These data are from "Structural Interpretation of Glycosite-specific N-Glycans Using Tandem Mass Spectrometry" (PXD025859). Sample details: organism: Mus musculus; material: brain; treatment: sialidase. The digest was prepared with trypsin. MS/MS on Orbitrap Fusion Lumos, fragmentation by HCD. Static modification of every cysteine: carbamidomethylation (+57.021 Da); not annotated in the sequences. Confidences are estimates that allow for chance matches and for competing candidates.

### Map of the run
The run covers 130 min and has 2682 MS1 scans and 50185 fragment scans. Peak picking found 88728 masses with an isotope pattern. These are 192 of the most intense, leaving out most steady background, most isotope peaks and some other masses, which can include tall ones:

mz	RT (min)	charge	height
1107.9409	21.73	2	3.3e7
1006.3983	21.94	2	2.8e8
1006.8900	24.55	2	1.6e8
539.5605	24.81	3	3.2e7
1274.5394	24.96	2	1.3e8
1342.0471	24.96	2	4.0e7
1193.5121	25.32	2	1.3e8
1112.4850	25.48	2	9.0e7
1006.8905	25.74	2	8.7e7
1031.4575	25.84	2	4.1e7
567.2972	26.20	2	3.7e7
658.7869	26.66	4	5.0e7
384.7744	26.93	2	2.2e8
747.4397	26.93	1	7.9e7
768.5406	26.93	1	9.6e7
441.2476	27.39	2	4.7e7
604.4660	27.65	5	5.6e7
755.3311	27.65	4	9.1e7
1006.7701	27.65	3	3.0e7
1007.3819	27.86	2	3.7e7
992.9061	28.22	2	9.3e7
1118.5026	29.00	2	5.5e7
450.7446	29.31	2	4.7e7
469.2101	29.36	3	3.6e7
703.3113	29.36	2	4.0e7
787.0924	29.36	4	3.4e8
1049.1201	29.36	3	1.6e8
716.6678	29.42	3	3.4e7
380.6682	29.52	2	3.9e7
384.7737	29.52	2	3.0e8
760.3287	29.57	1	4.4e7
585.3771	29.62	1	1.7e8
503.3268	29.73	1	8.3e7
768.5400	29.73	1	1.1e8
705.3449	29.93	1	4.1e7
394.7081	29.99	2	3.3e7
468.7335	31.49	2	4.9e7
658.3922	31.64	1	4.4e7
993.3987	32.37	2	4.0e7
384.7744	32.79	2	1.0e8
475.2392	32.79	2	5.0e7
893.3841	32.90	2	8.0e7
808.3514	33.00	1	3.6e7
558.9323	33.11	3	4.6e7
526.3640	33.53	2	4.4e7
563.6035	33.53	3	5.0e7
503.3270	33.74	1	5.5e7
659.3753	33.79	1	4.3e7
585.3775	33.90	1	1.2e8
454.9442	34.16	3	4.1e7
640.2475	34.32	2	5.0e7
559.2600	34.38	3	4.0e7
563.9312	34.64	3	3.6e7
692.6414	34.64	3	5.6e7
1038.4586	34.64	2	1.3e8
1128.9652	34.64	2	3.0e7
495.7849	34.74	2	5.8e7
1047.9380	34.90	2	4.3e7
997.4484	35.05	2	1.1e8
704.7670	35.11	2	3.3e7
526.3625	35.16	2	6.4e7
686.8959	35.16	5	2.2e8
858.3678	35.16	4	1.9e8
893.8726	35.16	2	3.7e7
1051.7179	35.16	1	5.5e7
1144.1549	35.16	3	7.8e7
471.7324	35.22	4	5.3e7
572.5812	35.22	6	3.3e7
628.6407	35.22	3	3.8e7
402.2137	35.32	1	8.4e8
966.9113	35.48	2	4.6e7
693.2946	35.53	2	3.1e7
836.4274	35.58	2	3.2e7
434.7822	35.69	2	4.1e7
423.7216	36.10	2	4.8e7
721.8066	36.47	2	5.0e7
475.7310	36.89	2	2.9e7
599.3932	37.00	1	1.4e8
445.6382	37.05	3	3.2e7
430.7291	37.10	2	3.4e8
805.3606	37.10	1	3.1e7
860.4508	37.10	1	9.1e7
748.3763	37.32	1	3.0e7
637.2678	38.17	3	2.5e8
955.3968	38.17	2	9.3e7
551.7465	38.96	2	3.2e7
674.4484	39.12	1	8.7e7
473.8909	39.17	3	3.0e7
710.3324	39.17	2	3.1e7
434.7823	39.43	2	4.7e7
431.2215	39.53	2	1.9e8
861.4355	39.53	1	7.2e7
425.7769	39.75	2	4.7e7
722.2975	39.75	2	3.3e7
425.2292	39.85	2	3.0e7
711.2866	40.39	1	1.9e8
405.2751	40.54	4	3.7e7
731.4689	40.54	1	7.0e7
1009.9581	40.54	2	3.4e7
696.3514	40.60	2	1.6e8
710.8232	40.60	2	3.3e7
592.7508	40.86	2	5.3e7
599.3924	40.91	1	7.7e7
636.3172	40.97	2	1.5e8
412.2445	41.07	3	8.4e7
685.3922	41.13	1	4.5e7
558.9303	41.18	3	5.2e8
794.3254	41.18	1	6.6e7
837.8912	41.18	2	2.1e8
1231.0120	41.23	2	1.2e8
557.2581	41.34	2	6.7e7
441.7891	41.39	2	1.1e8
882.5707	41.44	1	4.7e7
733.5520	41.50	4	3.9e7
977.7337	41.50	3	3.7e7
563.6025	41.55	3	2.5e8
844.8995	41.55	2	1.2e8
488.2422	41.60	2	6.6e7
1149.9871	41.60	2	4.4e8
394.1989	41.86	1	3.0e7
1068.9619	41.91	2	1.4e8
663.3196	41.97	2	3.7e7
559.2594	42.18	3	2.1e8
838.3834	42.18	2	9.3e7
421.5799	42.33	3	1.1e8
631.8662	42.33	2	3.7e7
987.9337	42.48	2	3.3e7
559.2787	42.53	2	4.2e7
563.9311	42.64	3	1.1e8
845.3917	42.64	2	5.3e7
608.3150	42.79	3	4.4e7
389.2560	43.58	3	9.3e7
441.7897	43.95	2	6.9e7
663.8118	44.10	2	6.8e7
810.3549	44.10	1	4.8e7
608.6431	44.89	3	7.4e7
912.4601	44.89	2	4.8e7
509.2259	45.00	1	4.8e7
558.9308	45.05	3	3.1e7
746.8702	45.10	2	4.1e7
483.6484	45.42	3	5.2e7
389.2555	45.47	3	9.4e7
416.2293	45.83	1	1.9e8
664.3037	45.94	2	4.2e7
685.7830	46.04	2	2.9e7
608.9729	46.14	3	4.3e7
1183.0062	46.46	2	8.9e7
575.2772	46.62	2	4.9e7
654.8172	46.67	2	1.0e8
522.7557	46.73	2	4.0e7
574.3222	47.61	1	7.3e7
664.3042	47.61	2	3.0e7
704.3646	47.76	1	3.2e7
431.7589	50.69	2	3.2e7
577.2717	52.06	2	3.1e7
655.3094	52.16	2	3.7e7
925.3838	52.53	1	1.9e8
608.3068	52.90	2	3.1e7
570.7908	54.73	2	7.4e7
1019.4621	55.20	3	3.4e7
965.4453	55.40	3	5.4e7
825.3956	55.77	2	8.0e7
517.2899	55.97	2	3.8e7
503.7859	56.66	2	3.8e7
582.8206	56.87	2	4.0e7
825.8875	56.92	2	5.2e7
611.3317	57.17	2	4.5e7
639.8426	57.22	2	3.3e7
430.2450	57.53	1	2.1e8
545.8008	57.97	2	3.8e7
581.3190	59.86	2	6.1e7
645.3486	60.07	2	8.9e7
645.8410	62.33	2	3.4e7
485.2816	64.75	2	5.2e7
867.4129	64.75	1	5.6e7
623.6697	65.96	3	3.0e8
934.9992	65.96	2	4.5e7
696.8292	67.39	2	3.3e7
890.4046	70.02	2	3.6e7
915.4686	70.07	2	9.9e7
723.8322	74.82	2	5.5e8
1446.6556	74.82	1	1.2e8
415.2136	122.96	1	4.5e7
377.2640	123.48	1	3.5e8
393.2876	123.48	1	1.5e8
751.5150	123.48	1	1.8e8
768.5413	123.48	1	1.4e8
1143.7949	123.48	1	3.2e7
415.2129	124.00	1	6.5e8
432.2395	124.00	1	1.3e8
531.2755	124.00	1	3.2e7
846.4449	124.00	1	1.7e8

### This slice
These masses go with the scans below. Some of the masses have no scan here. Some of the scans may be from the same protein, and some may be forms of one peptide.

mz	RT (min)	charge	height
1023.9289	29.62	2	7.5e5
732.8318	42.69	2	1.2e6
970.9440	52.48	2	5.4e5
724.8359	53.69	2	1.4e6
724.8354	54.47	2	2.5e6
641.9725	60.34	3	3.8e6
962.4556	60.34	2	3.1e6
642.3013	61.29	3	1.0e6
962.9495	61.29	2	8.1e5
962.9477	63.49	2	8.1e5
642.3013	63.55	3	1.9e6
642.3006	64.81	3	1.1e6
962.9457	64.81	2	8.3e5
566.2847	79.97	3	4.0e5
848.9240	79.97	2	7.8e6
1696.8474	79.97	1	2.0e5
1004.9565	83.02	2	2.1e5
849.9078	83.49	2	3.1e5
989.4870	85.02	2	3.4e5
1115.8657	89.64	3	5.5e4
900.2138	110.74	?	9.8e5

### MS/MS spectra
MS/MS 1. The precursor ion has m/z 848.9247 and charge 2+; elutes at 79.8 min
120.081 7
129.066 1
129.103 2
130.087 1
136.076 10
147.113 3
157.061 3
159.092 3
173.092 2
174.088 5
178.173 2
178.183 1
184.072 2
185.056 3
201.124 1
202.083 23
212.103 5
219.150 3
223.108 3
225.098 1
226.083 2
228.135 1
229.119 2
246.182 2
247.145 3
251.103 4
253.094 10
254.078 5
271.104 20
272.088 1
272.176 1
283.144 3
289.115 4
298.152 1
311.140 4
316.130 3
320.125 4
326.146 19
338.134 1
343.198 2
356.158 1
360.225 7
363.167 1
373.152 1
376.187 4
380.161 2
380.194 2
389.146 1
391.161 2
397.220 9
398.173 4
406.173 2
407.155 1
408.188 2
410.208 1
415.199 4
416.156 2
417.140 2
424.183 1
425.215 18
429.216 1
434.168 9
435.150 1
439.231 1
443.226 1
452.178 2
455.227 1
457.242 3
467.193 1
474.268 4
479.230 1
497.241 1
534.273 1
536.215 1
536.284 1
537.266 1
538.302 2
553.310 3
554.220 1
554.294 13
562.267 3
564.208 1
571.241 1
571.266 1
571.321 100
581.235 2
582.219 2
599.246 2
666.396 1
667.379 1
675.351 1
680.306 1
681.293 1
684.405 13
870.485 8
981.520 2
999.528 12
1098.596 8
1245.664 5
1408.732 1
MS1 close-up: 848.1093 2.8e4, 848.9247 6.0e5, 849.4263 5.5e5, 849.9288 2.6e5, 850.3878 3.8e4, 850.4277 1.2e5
Fragment assignments: 571.321 (y5), 202.083 (b2), 271.104 (b3-H2O), 326.146 (PNN internal), 425.215 (PNNV internal), 554.294 (y5-NH3), 684.405 (y6), 999.528 (y8), 136.076 (imm(Y)), 434.168 (b4-H2O), 870.485 (y7), 1098.596 (y9), 120.081 (imm(F)), 360.225 (y3), 212.103 (PN internal), 174.088 (a2), 1245.664 (y10), 376.187 (FVE internal), 311.140 (YF internal), 289.115 (b3), 251.103 (SY internal), 474.268 (y4), 415.199 (VEW internal), 320.125 (SSY-H2O internal), 398.173 (SYF internal), 283.144 (YF-CO internal), 159.092 (imm(W)), 223.108 (SY-CO internal), 316.130 (EW internal), 219.150 (FV-CO internal), 247.145 (FV internal), 457.242 (y4-NH3), 147.113 (y1), 185.056 (b2-NH3), 562.267 (FVEW internal), 129.103 (y1-H2O), 343.198 (y3-NH3), 380.161 (SYF-H2O internal), 452.178 (b4), 582.219 (b5-NH3), 229.119 (VE internal), 599.246 (b5), 981.520 (y8-H2O), 184.072 (b2-H2O), 246.182 (y2), 581.235 (b5-H2O), 130.087 (y1-NH3), 338.134 (SSY internal), 667.379 (y6-NH3), 201.124 (VE-CO internal), 1408.732 (y11), 439.231 (IPNN internal), 680.306 (b6-H2O), 681.293 (b6-NH3), 429.216 (EWI internal), 435.150 (b4-NH3), 272.088 (b3-NH3), 424.183 (a4), 410.208 (YFV internal), 497.241 (SYFV internal)
Likeliest peptide: NSSYFVEWIPNNVK (99%)
Source protein: Tubulin beta-2A chain (Tubb2a, Q7TMM9) (or a close relative)

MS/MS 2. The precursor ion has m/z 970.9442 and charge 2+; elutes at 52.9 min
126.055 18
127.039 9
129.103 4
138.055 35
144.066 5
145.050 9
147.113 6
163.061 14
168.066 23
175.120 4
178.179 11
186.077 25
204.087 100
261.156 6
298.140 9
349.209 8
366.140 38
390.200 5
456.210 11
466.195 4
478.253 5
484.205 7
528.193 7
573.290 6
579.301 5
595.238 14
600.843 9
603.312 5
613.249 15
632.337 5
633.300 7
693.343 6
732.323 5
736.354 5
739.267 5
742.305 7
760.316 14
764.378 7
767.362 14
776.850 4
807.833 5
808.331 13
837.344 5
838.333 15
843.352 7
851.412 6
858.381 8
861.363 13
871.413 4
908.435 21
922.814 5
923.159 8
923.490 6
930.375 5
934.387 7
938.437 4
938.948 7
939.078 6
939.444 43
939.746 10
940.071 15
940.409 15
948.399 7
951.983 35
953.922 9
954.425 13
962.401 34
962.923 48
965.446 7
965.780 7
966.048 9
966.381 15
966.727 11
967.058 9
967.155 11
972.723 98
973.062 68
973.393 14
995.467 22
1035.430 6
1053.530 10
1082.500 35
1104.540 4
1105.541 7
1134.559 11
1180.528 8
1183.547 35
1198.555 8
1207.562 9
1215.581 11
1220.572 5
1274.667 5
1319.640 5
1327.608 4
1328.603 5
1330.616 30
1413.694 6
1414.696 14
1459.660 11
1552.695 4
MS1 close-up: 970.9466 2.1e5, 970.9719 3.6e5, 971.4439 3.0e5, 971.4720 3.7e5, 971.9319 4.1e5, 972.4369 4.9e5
Fragment assignments: 613.249 (b10++), 938.948 (p-CH4SO++), 261.156 (y2), 147.113 (y1), 837.344 (b7), 603.312 (y5), 390.200 (y3), 129.103 (y1-H2O), 1104.540 (y9)
Likeliest peptide: M[+15.9949]SMKEVDEQMLNVQ[+0.9840]NK (35%); alternatively MSM[+15.9949]KEVDEQMLNVQ[+0.9840]NK (15%)
Localization is not certain.
Source protein: Tubulin beta-2A chain (Tubb2a, Q7TMM9) (or a close relative), if the peptide is right

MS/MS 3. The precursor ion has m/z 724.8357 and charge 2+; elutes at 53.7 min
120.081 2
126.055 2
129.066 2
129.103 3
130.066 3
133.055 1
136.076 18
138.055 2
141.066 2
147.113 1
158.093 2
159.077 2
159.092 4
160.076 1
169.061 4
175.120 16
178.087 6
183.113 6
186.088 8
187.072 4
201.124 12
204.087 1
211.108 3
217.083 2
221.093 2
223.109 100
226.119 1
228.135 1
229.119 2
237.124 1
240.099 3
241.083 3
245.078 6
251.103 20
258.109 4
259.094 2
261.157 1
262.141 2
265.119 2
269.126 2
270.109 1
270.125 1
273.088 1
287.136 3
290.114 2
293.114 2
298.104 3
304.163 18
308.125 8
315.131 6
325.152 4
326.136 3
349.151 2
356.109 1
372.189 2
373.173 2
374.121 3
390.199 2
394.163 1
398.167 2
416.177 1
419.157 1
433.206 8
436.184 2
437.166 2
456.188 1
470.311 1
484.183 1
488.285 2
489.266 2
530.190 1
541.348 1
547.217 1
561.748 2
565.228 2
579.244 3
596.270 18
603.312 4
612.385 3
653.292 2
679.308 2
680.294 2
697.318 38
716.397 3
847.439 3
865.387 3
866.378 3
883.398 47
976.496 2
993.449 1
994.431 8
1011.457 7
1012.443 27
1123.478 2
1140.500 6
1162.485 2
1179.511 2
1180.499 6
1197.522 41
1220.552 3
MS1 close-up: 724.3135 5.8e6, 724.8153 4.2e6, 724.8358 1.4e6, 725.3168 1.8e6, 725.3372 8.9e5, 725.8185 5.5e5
Fragment assignments: 201.124 (a2), 603.312 (y5), 716.397 (y6), 326.136 (b3-H2O), 129.103 (y1-H2O), 847.439 (y7), 211.108 (b2-H2O), 1220.552 (y10), 372.189 (y3-H2O), 229.119 (b2), 373.173 (y3-NH3), 262.141 (y2), 489.266 (y4), 390.199 (y3), 147.113 (y1)
Likeliest peptide: EVDEQ[+0.9840]MLNVQN[+0.9840]K (55%); alternatively EVDEQ[+0.9840]MLNVQ[+0.9840]NK (35%)
Localization is not certain.
Source protein: Tubulin beta-2A chain (Tubb2a, Q7TMM9) (or a close relative)

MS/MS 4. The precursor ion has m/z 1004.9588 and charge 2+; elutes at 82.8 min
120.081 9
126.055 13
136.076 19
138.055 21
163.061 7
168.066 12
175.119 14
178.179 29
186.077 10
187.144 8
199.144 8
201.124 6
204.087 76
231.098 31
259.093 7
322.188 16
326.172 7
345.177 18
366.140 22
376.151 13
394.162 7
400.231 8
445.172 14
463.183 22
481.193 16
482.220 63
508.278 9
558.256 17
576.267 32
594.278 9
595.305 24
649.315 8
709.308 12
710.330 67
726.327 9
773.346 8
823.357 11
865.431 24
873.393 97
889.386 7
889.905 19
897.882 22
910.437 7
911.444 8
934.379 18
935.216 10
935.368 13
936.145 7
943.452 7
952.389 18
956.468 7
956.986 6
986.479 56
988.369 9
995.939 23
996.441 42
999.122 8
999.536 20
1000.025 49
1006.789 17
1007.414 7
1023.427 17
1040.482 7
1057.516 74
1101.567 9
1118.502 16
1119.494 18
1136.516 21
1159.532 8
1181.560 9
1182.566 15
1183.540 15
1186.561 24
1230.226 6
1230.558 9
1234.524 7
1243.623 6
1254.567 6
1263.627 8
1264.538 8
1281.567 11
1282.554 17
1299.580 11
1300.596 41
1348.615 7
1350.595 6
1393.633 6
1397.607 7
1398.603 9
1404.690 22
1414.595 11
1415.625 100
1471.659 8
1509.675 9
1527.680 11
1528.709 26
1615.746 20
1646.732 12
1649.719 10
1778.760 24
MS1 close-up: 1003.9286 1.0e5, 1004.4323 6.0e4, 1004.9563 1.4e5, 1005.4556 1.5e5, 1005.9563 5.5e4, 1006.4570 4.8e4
Fragment assignments: 1415.625 (y11), 873.393 (y6), 1057.516 (y8), 710.330 (y5), 482.220 (y3), 986.479 (y7), 996.441 (p-NH3++), 1300.596 (y10), 576.267 (b5-H2O), 231.098 (b2), 1528.709 (y12), 1186.561 (y9), 595.305 (y4), 995.939 (p-H2O++), 463.183 (b4-H2O), 1136.516 (b10), 1615.746 (y13), 889.905 (y14++), 136.076 (imm(Y)), 934.379 (b8-H2O), 952.389 (b8), 1119.494 (b10-NH3), 1023.427 (b9), 1282.554 (b11-NH3), 1118.502 (b10-H2O), 322.188 (y2), 481.193 (b4), 175.119 (y1), 376.151 (b3-H2O), 935.368 (b8-NH3), 709.308 (b6), 1299.580 (b11), 823.357 (b7), 1527.680 (b13), 1281.567 (b11-H2O), 1414.595 (b12), 1398.603 (y11-NH3), 594.278 (b5), 1509.675 (b13-H2O), 120.081 (imm(F)), 394.162 (b3), 1040.482 (y8-NH3), 1397.607 (y11-H2O), 201.124 (SI internal)
Likeliest peptide: ETYSIDNEALYDICFR (99%)
Source protein: Tubulin beta-2A chain (Tubb2a, Q7TMM9)

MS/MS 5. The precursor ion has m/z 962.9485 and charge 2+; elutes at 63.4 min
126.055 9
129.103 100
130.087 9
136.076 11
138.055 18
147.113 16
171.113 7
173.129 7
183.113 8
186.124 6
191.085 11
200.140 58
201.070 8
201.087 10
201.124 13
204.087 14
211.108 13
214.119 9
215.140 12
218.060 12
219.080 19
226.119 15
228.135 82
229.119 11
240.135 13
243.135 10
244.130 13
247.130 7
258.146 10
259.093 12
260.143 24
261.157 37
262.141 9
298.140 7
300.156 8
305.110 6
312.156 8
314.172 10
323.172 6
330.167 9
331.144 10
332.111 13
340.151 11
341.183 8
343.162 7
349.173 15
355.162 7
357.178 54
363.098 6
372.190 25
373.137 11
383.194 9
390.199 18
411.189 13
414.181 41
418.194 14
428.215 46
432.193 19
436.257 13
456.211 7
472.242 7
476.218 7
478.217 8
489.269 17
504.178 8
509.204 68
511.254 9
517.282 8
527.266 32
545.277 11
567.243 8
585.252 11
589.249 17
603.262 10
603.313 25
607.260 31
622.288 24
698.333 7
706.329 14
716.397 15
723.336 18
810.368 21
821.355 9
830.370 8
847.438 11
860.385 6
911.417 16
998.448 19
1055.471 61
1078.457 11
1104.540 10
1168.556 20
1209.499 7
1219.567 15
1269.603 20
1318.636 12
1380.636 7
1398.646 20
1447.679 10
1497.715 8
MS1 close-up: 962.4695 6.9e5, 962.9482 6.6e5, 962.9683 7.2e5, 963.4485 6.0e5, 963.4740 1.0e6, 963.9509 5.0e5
Fragment assignments: 129.103 (y1-H2O), 261.157 (y2), 607.260 (b5), 603.313 (y5), 372.190 (y3-H2O), 219.080 (b2), 390.199 (y3), 489.269 (y4), 589.249 (b5-H2O), 147.113 (y1), 1219.567 (y10), 716.397 (y6), 706.329 (b6), 332.111 (b3-H2O), 244.130 (y2-NH3), 1318.636 (y11), 847.438 (y7), 1078.457 (b9), 373.137 (DEQ internal), 191.085 (a2), 1447.679 (y12), 1104.540 (y9), 130.087 (y1-NH3), 821.355 (b7), 478.217 (b4), 504.178 (DEQM internal), 201.070 (b2-H2O), 343.162 (NVQ[+0.9840] internal), 476.218 (SMKE internal), 1209.499 (b10), 472.242 (y4-NH3)
Likeliest peptide: MSMKEVDEQMLNVQ[+0.9840]NK (85%); alternatively MSMKEVDEQMLNVQN[+0.9840]K (10%)
Localization is not certain.
Source protein: Tubulin beta-2A chain (Tubb2a, Q7TMM9) (or a close relative)

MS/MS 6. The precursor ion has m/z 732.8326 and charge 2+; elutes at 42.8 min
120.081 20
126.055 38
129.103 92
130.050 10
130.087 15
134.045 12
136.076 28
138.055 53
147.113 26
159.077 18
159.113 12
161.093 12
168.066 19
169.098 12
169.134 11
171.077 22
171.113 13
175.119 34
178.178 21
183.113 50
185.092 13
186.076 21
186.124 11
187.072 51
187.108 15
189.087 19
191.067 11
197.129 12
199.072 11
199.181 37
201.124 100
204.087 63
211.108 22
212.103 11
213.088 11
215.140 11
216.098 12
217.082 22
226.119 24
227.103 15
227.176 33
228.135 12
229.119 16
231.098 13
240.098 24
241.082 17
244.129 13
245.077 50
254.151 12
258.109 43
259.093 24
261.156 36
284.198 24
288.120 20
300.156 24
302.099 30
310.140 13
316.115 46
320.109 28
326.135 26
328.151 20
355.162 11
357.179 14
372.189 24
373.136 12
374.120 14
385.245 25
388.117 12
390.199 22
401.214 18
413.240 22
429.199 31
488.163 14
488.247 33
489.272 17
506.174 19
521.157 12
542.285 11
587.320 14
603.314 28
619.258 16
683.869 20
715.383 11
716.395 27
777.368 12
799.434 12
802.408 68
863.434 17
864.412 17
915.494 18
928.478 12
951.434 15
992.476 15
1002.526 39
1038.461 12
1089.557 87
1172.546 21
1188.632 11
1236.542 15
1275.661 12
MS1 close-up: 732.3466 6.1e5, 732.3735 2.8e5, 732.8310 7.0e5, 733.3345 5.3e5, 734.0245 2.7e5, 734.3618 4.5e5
Against scan 5, this peptide measures about 460.23 Da lighter. The peaks in common include scan 5's y1, y2, y3, y4, y5 and y6.
Fragment assignments: 201.124 (a2), 129.103 (y1-H2O), 261.156 (y2), 603.314 (y5), 716.395 (y6), 326.135 (b3-H2O), 147.113 (y1), 372.189 (y3-H2O), 390.199 (y3), 211.108 (b2-H2O), 1172.546 (y10-CH4SO), 863.434 (y7), 489.272 (y4), 229.119 (b2), 1236.542 (y10), 992.476 (y8), 130.087 (y1-NH3), 244.129 (y2-NH3), 799.434 (y7-CH4SO), 928.478 (y8-CH4SO)
Likeliest peptide: EVDEQ[+0.9840]M[+15.9949]LNVQ[+0.9840]NK (98%)
Source protein: Tubulin beta-2A chain (Tubb2a, Q7TMM9) (or a close relative)

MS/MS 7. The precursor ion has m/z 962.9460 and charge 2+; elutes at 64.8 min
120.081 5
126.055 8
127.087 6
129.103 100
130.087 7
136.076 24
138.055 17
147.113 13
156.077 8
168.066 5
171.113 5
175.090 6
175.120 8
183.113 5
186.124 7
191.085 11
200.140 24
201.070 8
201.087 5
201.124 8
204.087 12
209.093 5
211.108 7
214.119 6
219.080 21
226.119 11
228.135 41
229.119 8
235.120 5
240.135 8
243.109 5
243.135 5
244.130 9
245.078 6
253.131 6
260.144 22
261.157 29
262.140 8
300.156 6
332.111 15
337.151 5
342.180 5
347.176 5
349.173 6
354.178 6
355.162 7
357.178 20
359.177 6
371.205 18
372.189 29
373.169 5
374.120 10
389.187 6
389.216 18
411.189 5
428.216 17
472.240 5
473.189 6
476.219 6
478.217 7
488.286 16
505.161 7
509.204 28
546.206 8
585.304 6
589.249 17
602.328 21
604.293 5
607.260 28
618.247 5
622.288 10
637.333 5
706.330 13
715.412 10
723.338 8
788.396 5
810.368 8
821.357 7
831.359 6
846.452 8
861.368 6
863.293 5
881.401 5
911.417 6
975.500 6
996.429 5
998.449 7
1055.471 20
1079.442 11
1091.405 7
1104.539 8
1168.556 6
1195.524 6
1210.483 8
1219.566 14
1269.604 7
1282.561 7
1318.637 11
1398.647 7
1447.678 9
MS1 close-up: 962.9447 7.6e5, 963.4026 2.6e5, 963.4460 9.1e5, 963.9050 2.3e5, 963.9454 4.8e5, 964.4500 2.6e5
The same precursor as scan 5. A modification may sit on another residue here, which would move the fragments between the two sites. Recurring here: scan 5's b6, b7, y1, y2, y9, y10, y11 and y12.
Fragment assignments: 129.103 (y1-H2O), 261.157 (y2), 372.189 (y3-NH3), 607.260 (b5), 219.080 (b2), 602.328 (y5), 371.205 (y3-H2O), 389.216 (y3), 589.249 (b5-H2O), 488.286 (y4), 332.111 (b3-H2O), 1219.566 (y10), 706.330 (b6), 147.113 (y1), 1079.442 (b9), 1318.637 (y11), 191.085 (a2), 715.412 (y6), 374.120 (DEQ[+0.9840] internal), 1447.678 (y12), 244.130 (y2-NH3), 846.452 (y7), 1104.539 (y9), 1210.483 (b10), 201.070 (b2-H2O), 478.217 (b4), 130.087 (y1-NH3), 505.161 (DEQ[+0.9840]M internal), 821.357 (b7), 389.187 (MKE internal), 476.219 (SMKE internal), 473.189 (EVDE internal), 359.177 (MLN internal), 975.500 (y8), 585.304 (y5-NH3), 788.396 (y13++), 347.176 (SMK internal), 472.240 (KEVD internal), 342.180 (NVQ internal)
Likeliest peptide: MSMKEVDEQ[+0.9840]MLNVQNK (99%)
Source protein: Tubulin beta-2A chain (Tubb2a, Q7TMM9) (or a close relative)

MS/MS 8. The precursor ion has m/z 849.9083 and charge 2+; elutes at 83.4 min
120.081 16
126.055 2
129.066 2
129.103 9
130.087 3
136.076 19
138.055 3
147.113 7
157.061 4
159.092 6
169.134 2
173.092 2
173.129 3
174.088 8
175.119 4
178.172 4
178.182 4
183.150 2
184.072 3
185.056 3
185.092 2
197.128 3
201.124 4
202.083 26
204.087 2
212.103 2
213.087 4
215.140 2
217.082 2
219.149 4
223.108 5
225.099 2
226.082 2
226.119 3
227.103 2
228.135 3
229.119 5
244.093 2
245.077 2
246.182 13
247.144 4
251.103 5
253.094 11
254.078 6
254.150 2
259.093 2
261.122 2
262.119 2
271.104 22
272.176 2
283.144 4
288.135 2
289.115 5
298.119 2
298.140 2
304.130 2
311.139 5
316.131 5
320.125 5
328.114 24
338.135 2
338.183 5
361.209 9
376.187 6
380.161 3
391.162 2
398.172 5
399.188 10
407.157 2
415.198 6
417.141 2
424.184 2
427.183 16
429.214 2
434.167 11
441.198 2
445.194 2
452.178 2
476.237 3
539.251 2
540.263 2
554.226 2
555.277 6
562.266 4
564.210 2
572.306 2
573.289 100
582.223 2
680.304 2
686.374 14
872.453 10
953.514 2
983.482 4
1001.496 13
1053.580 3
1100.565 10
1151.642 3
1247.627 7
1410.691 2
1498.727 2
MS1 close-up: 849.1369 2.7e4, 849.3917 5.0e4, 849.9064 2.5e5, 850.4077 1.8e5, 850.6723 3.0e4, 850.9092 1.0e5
Against scan 1, the neutral mass is about 1.97 Da heavier. Shared peaks include scan 1's b2, b3, b4, y1 and y2. Shifted by that mass: that scan's y4 to 476.237, y5 to 573.289, y6 to 686.374, y7 to 872.453, y8 to 1001.496.
Fragment assignments: 573.289 (y5), 202.083 (b2), 328.114 (PN[+0.9840]N[+0.9840] internal), 271.104 (b3-H2O), 136.076 (imm(Y)), 427.183 (PN[+0.9840]N[+0.9840]V internal), 120.081 (imm(F)), 686.374 (y6), 1001.496 (y8), 246.182 (y2), 434.167 (b4-H2O), 1100.565 (y9), 872.453 (y7), 129.103 (y1-H2O), 361.209 (y3), 174.088 (a2), 147.113 (y1), 1247.627 (y10), 376.187 (FVE internal), 159.092 (imm(W)), 415.198 (VEW internal), 251.103 (SY internal), 289.115 (b3), 229.119 (VE internal), 311.139 (YF internal), 320.125 (SSY-H2O internal), 398.172 (SYF internal), 316.131 (EW internal), 223.108 (SY-CO internal), 213.087 (PN[+0.9840] internal), 562.266 (FVEW internal), 247.144 (FV internal), 219.149 (FV-CO internal), 283.144 (YF-CO internal), 201.124 (VE-CO internal), 983.482 (y8-H2O), 185.056 (b2-NH3), 130.087 (y1-NH3), 380.161 (SYF-H2O internal), 184.072 (b2-H2O), 476.237 (y4), 185.092 (PN[+0.9840]-CO internal), 338.135 (SSY internal), 441.198 (IPN[+0.9840]N[+0.9840] internal), 539.251 (YFVE internal), 298.119 (EW-H2O internal), 452.178 (b4), 680.304 (b6-H2O), 288.135 (EW-CO internal), 429.214 (EWI internal), 261.122 (a3), 1410.691 (y11), 582.223 (b5-NH3), 424.184 (a4)
Likeliest peptide: NSSYFVEWIPN[+0.9840]N[+0.9840]VK (99%)
Source protein: Tubulin beta-2A chain (Tubb2a, Q7TMM9) (or a close relative)

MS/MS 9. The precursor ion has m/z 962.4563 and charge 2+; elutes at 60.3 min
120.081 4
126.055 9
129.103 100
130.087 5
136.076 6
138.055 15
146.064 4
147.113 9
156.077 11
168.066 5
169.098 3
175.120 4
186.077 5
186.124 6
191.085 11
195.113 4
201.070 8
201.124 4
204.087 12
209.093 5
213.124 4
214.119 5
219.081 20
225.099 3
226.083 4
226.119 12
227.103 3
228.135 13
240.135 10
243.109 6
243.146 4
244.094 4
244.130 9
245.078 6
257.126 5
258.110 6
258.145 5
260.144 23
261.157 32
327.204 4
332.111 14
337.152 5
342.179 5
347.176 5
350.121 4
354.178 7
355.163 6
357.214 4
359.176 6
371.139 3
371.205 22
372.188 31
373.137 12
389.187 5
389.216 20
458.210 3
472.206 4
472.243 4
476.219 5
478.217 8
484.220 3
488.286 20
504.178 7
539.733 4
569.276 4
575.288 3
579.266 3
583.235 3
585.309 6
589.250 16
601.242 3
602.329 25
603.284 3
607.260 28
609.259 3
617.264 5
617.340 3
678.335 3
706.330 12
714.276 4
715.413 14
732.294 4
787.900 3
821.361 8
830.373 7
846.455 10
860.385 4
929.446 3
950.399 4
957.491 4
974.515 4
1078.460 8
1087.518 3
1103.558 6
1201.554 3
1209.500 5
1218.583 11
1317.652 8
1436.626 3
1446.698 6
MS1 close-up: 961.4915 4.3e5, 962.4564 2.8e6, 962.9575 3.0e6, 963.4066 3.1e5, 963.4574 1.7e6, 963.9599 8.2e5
Relative to scan 7, the neutral mass is about 0.98 Da lighter. The peaks in common include that scan's b7, y1, y2, y3, y4, y5, y6 and y7. Shifted by that mass: that scan's b9 to 1078.460, b10 to 1209.500, y8 to 974.515, y9 to 1103.558, y10 to 1218.583.
Fragment assignments: 129.103 (y1-H2O), 261.157 (y2), 372.188 (y3-NH3), 607.260 (b5), 602.329 (y5), 260.144 (MK internal), 371.205 (y3-H2O), 389.216 (y3), 219.081 (b2), 488.286 (y4), 589.250 (b5-H2O), 332.111 (b3-H2O), 715.413 (y6), 228.135 (LN internal), 706.330 (b6), 373.137 (DEQ internal), 1218.583 (y10), 191.085 (a2), 240.135 (KE-H2O internal), 846.455 (y7), 147.113 (y1), 244.130 (y2-NH3), 1078.460 (b9), 1317.652 (y11), 821.361 (b7), 201.070 (b2-H2O), 478.217 (b4), 504.178 (DEQM internal), 1103.558 (y9), 1446.698 (y12), 186.124 (NV-CO internal), 258.110 (EQ internal), 245.078 (DE internal), 359.176 (MLN internal), 243.109 (QN internal), 342.179 (NVQ internal), 130.087 (y1-NH3), 214.119 (NV internal), 389.187 (MKE internal), 476.219 (SMKE internal), 347.176 (SMK internal), 258.145 (KE internal), 1209.500 (b10), 974.515 (y8), 539.733 (b9++), 350.121 (b3), 950.399 (b8), 957.491 (y8-NH3), 472.206 (VDEQ internal), 327.204 (LNV internal), 357.214 (KEV internal), 243.146 (y2-H2O), 472.243 (KEVD internal), 678.335 (a6), 579.266 (a5), 787.900 (y13++), 1201.554 (y10-NH3), 1436.626 (b12)
Likeliest peptide: MSMKEVDEQMLNVQNK (99%)
Source protein: Tubulin beta-2A chain (Tubb2a, Q7TMM9) (or a close relative)

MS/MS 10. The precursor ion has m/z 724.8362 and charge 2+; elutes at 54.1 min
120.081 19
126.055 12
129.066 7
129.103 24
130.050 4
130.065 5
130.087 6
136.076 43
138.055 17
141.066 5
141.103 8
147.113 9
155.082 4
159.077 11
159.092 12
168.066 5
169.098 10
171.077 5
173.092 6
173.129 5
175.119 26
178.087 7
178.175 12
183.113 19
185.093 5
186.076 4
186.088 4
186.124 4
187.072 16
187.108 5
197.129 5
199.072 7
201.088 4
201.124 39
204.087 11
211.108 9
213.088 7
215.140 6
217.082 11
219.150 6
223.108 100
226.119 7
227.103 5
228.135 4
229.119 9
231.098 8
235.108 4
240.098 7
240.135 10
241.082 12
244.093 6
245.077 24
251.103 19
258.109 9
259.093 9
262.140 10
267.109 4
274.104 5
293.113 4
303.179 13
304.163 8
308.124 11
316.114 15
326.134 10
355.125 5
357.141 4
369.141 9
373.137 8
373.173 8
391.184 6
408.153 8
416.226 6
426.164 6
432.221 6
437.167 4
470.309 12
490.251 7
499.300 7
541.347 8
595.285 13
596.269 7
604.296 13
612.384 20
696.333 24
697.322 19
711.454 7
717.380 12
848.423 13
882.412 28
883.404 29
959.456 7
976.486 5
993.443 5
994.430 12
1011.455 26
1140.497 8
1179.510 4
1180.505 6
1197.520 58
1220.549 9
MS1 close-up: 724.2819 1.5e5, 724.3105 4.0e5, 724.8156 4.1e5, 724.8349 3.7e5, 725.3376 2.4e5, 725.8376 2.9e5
Against scan 6, the neutral mass is about 15.99 Da lighter. Shared peaks include that scan's b2 and y1. Shifted by that mass: that scan's y8 to 976.486, y10 to 1220.549.
Fragment assignments: 201.124 (a2), 129.103 (y1-H2O), 604.296 (y5), 848.423 (y7), 717.380 (y6), 262.140 (y2), 326.134 (b3-H2O), 211.108 (b2-H2O), 147.113 (y1), 229.119 (b2), 1220.549 (y10), 373.173 (y3-H2O), 959.456 (y8-NH3), 490.251 (y4), 391.184 (y3), 130.087 (y1-NH3), 976.486 (y8)
Likeliest peptide: EVDEQMLNVQ[+0.9840]N[+0.9840]K (90%)
Source protein: Tubulin beta-2A chain (Tubb2a, Q7TMM9) (or a close relative)

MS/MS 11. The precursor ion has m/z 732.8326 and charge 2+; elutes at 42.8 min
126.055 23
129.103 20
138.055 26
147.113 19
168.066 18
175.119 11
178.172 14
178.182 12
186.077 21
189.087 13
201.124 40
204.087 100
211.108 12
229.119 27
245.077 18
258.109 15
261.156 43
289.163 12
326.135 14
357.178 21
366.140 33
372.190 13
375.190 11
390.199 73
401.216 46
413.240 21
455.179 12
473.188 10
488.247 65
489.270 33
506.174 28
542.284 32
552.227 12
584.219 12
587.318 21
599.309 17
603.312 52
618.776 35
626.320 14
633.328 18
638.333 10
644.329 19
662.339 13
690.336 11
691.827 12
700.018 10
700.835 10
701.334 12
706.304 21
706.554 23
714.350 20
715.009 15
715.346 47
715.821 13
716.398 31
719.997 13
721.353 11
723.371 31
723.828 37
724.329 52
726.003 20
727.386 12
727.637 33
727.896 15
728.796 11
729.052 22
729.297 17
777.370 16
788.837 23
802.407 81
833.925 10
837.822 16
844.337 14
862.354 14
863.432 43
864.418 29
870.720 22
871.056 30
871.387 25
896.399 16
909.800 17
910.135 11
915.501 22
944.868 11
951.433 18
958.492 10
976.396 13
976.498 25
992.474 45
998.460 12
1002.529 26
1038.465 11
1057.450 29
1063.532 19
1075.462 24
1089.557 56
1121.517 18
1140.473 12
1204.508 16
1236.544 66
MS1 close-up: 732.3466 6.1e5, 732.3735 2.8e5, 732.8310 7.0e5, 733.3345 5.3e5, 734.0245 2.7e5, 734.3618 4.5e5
Same precursor as scan 6 and at about the same time. Shared peaks include scan 6's y2, y3, y4, y5, y6, y7, y8 and y10.
Fragment assignments: 390.199 (y3), 1236.544 (y10), 603.312 (y5), 724.329 (p-H2O++ 13C), 992.474 (y8), 863.432 (y7), 261.156 (y2), 201.124 (a2), 723.828 (p-H2O++), 618.776 (y10++), 489.270 (y4), 716.398 (y6), 1057.450 (b9-H2O), 229.119 (b2), 1075.462 (b9), 129.103 (y1-H2O), 147.113 (y1), 1121.517 (y9), 1204.508 (b10), 844.337 (b7-H2O), 326.135 (b3-H2O), 862.354 (b7), 976.396 (b8), 372.190 (y3-H2O), 455.179 (b4-H2O), 584.219 (b5-H2O), 701.334 (p-CH4SO++ 13C), 211.108 (b2-H2O), 473.188 (b4), 700.835 (p-CH4SO++)
Likeliest peptide: EVDEQ[+0.9840]M[+15.9949]LNVQ[+0.9840]NK (98%)
Source protein: Tubulin beta-2A chain (Tubb2a, Q7TMM9) (or a close relative)

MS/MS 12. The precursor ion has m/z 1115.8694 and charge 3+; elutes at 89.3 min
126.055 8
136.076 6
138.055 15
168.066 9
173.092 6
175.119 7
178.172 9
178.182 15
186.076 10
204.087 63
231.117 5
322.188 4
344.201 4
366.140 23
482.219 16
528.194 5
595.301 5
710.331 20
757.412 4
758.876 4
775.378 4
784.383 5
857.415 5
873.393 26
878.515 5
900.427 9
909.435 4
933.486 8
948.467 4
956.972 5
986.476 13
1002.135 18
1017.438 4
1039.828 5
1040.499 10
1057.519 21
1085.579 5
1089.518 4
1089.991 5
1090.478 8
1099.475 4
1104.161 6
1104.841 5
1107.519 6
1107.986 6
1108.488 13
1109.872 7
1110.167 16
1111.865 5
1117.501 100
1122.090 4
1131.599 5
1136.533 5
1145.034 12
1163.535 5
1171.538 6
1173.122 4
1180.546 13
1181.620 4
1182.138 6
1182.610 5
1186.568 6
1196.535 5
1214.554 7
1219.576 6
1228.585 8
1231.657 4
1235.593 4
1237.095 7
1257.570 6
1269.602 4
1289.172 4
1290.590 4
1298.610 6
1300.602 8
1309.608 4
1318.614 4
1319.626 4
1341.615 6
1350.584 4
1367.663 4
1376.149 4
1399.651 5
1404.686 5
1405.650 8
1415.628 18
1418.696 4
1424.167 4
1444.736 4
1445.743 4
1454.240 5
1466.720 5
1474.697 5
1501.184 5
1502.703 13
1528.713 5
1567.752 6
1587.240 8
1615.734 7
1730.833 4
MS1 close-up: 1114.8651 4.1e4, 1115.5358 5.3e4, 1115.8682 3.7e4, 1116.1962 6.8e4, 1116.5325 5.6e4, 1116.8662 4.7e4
Relative to scan 4, the neutral mass is about 1336.68 Da heavier. Shared peaks include scan 4's y6, y7, y8, y9, y10, y11, y12 and y13. Shifted by that mass: scan 4's b2 to 1567.752 (b14 here), b3 to 1730.833 (b15 here).
Fragment assignments: 873.393 (y6), 1057.519 (y8), 710.331 (y5), 1415.628 (y11), 482.219 (y3), 986.476 (y7), 1180.546 (b21++), 1145.034 (b20++), 1040.499 (y8-NH3), 900.427 (b16-H2O++), 1300.602 (y10), 1228.585 (b22-NH3++), 1615.734 (y13), 175.119 (y1), 1237.095 (b22++), 1109.872 (p-H2O+++), 1567.752 (b14), 136.076 (imm(Y)), 1186.568 (y9), 1171.538 (b21-H2O++), 956.972 (b17-H2O++), 857.415 (b15-NH3++), 1528.713 (y12), 595.301 (y4), 1466.720 (b13), 878.515 (b8), 1136.533 (b20-NH3++), 784.383 (b14++), 322.188 (y2), 1309.608 (b23-H2O++), 1730.833 (b15), 909.435 (b16++), 1376.149 (b24++), 1318.614 (b23++), 775.378 (b14-H2O++), 1424.167 (b25-NH3++)
Likeliest peptide: TLSVHQLVENTDETYSIDNEALYDICFR (99%)
Source protein: Tubulin beta-2A chain (Tubb2a, Q7TMM9)

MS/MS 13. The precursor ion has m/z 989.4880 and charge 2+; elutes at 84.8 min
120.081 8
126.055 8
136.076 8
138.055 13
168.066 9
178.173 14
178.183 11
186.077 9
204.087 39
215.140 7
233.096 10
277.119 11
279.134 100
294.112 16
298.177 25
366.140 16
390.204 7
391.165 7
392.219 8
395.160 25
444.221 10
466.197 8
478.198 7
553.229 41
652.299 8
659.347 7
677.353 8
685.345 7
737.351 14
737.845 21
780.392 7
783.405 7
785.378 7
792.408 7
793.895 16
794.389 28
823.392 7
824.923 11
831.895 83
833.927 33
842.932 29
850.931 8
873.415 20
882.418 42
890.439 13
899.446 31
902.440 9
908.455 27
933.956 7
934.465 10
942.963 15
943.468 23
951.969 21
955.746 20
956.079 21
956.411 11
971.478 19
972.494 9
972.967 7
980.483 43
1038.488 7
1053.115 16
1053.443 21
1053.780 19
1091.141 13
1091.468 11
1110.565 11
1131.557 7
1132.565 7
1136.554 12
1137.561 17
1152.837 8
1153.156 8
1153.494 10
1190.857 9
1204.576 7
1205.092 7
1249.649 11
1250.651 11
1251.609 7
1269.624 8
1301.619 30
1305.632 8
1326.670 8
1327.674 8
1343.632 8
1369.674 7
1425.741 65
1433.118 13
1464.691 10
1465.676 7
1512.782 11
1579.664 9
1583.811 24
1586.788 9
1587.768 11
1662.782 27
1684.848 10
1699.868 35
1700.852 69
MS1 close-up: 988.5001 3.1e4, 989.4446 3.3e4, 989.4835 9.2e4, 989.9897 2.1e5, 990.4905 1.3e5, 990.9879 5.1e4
Fragment assignments: 831.895 (y16++), 1425.741 (b13), 980.483 (p-H2O++), 882.418 (y17++), 553.229 (y6), 833.927 (b16-H2O++), 899.446 (b17-H2O++), 1301.619 (y13), 842.932 (b16++), 908.455 (b17++), 1662.782 (y16), 298.177 (b3-H2O), 395.160 (y4), 1583.811 (b15), 943.468 (b18-H2O++ 13C), 951.969 (b18++), 873.415 (y17-H2O++), 294.112 (y3), 942.963 (b18-H2O++), 1512.782 (b14), 1464.691 (y14), 1684.848 (b16), 233.096 (TM internal), 902.440 (y9), 677.353 (b6), 466.197 (y5), 136.076 (imm(Y)), 1327.674 (b12 13C), 652.299 (y7), 1326.670 (b12), 659.347 (b6-H2O), 783.405 (b15-H2O++), 792.408 (b15++), 215.140 (b2), 391.165 (SATM internal)
Likeliest peptide: LTTPTYGDLNHLVSATMSG (99%)
Source protein: Tubulin beta-2A chain (Tubb2a, Q7TMM9) (or a close relative)

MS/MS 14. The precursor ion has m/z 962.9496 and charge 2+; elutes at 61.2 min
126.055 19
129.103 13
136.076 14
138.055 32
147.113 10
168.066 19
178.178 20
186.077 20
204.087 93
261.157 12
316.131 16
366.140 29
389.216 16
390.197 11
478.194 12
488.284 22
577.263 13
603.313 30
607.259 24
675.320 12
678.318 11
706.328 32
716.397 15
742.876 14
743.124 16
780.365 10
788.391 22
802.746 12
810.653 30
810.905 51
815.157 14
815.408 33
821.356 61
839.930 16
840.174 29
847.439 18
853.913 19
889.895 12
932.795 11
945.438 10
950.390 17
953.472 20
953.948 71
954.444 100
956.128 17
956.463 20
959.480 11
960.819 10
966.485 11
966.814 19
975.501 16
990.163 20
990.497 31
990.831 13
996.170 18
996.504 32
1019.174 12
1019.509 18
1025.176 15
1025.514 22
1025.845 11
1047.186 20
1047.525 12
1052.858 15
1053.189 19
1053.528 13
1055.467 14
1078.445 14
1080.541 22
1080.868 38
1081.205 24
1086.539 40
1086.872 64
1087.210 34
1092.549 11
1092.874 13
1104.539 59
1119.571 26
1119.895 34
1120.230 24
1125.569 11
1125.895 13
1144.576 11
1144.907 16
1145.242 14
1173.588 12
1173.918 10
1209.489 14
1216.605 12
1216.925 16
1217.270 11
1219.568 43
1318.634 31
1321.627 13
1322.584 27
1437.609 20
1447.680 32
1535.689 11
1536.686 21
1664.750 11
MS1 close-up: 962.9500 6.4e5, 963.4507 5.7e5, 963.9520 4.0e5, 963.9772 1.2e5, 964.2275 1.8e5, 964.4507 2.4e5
Same precursor as scan 5, but 2 min earlier. A modification may sit on another residue here, which would move the fragments between the two sites. The peaks in common include that scan's y2, y5, y6, y7, y9, y10, y11 and y12.
Fragment assignments: 954.444 (p-NH3++), 953.948 (p-H2O++), 821.356 (b7), 1104.539 (y9), 1219.568 (y10), 1086.539 (y9-H2O), 1447.680 (y12), 706.328 (b6), 1318.634 (y11), 603.313 (y5), 1322.584 (b11), 607.259 (b5), 788.391 (y13++), 488.284 (y4), 1536.686 (b13), 1437.609 (b12), 853.913 (y14++), 847.439 (y7), 389.216 (y3), 975.501 (y8), 716.397 (y6), 1209.489 (b10), 129.103 (y1-H2O), 261.157 (y2), 889.895 (b15++), 1664.750 (b14), 147.113 (y1)
Likeliest peptide: MSMKEVDEQMLN[+0.9840]VQNK (98%)
Source protein: Tubulin beta-2A chain (Tubb2a, Q7TMM9) (or a close relative)

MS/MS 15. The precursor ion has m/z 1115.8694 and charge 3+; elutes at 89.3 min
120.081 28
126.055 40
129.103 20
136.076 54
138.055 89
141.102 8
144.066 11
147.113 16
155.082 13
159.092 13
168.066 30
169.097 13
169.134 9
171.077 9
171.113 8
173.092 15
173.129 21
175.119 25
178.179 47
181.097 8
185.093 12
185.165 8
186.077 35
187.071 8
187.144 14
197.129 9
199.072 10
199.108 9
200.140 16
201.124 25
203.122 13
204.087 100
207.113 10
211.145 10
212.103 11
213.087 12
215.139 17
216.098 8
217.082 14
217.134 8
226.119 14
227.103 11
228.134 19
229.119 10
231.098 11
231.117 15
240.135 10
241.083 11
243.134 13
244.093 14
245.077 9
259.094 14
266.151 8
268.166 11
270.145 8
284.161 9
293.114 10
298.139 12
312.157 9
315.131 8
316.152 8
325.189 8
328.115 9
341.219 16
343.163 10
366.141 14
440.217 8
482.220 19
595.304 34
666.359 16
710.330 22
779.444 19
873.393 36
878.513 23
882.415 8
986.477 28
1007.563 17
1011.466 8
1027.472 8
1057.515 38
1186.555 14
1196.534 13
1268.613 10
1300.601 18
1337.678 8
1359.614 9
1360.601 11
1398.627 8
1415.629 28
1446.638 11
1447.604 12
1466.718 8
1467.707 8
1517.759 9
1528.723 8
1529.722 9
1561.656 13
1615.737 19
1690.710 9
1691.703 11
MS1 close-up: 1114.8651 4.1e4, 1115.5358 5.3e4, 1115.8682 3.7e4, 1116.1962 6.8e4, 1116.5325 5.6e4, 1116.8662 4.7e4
The same precursor as scan 12 and at about the same time. Shared peaks include that scan's y6, y7, y8, y9, y10, y11, y12 and y13.
Fragment assignments: 136.076 (imm(Y)), 1057.515 (y8), 873.393 (y6), 595.304 (y4), 1415.629 (y11), 986.477 (y7), 120.081 (imm(F)), 175.119 (y1), 878.513 (b8), 710.330 (y5), 482.220 (y3), 1615.737 (y13), 779.444 (b7), 1300.601 (y10), 1007.563 (b9), 215.139 (b2), 341.219 (QLV internal), 666.359 (b6), 187.144 (a2), 1186.555 (y9), 298.139 (SID-H2O internal), 343.163 (VEN internal), 197.129 (b2-H2O), 1529.722 (y12 13C), 284.161 (b3-H2O), 1337.678 (b12), 316.152 (SID internal), 1528.723 (y12), 315.131 (NEA internal), 1466.718 (b13)
Likeliest peptide: TLSVHQLVENTDETYSIDNEALYDICFR (99%)
Source protein: Tubulin beta-2A chain (Tubb2a, Q7TMM9)

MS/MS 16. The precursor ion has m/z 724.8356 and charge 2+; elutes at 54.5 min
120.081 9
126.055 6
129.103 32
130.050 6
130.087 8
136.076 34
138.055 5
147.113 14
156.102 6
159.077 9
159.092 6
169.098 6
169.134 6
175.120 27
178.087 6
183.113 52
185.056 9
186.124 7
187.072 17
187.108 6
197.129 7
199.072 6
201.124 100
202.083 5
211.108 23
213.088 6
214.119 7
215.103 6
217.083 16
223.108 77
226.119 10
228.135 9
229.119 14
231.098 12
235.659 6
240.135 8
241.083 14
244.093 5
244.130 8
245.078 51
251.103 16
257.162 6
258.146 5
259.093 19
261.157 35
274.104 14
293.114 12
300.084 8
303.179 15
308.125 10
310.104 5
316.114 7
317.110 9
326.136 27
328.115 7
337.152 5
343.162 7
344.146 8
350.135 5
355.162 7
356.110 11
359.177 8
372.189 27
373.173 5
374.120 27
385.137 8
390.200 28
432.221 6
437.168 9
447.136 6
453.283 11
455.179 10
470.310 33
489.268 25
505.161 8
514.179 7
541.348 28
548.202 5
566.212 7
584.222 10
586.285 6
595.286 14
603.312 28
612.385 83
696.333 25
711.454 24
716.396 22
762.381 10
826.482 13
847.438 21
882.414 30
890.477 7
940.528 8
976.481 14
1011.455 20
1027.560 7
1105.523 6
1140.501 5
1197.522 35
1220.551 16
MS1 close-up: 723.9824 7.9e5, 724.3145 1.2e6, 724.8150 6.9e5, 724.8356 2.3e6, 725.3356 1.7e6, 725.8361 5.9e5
The same precursor as scan 10 and at about the same time. A modification may sit on another residue here, which would move the fragments between the two sites. Recurring here: that scan's b2, y1, y8 and y10.
Fragment assignments: 201.124 (a2), 261.157 (y2), 129.103 (y1-H2O), 390.200 (y3), 603.312 (y5), 372.189 (y3-H2O), 374.120 (DEQ[+0.9840] internal), 326.136 (b3-H2O), 489.268 (y4), 211.108 (b2-H2O), 716.396 (y6), 847.438 (y7), 1220.551 (y10), 147.113 (y1), 229.119 (b2), 976.481 (y8), 356.110 (DEQ[+0.9840]-H2O internal), 455.179 (b4-H2O), 584.222 (b5-H2O), 505.161 (DEQ[+0.9840]M internal), 359.177 (MLN internal), 244.130 (y2-NH3), 344.146 (b3), 130.087 (y1-NH3), 343.162 (NVQ[+0.9840] internal), 586.285 (y5-NH3), 1105.523 (y9), 373.173 (y3-NH3)
Likeliest peptide: EVDEQ[+0.9840]MLNVQ[+0.9840]NK (95%)
Source protein: Tubulin beta-2A chain (Tubb2a, Q7TMM9) (or a close relative)

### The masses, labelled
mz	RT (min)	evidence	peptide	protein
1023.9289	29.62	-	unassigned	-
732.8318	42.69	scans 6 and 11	EVDEQ[+0.9840]M[+15.9949]LNVQ[+0.9840]NK	Tubb2a (or a close relative)
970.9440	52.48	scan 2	M[+15.9949]SMKEVDEQMLNVQ[+0.9840]NK (only a guess)	Tubb2a (or a close relative), if the peptide is right
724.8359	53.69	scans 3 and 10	EVDEQMLNVQ[+0.9840]N[+0.9840]K	Tubb2a (or a close relative)
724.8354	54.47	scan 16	EVDEQ[+0.9840]MLNVQ[+0.9840]NK	Tubb2a (or a close relative)
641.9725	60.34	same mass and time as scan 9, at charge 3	MSMKEVDEQMLNVQNK	Tubb2a (or a close relative)
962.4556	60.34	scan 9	MSMKEVDEQMLNVQNK	Tubb2a (or a close relative)
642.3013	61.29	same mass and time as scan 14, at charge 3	MSMKEVDEQMLN[+0.9840]VQNK	Tubb2a (or a close relative)
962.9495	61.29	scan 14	MSMKEVDEQMLN[+0.9840]VQNK	Tubb2a (or a close relative)
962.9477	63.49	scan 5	MSMKEVDEQMLNVQ[+0.9840]NK (site uncertain)	Tubb2a (or a close relative)
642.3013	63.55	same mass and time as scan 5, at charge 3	MSMKEVDEQMLNVQ[+0.9840]NK (site uncertain)	Tubb2a (or a close relative)
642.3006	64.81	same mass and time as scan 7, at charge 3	MSMKEVDEQ[+0.9840]MLNVQNK	Tubb2a (or a close relative)
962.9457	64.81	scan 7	MSMKEVDEQ[+0.9840]MLNVQNK	Tubb2a (or a close relative)
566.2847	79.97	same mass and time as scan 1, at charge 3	NSSYFVEWIPNNVK	Tubb2a (or a close relative)
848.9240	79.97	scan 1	NSSYFVEWIPNNVK	Tubb2a (or a close relative)
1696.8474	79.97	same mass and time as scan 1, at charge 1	NSSYFVEWIPNNVK	Tubb2a (or a close relative)
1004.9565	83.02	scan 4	ETYSIDNEALYDICFR	Tubb2a
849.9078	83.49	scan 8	NSSYFVEWIPN[+0.9840]N[+0.9840]VK	Tubb2a (or a close relative)
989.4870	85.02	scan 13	LTTPTYGDLNHLVSATMSG	Tubb2a (or a close relative)
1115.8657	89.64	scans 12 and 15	TLSVHQLVENTDETYSIDNEALYDICFR	Tubb2a
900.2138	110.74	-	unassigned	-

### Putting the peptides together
- Scans 1, 3, 4, 5, 6, 7, 8, 9, 10, 11, 12, 13, 14, 15 and 16: 6 peptides of Tubulin beta-2A chain (Tubb2a, Q7TMM9). These scans cover residues 186-213, 217-235 and 321-350 of its 445 residues. 4 of the peptides could also come from a close relative. Scan 2 may belong here too.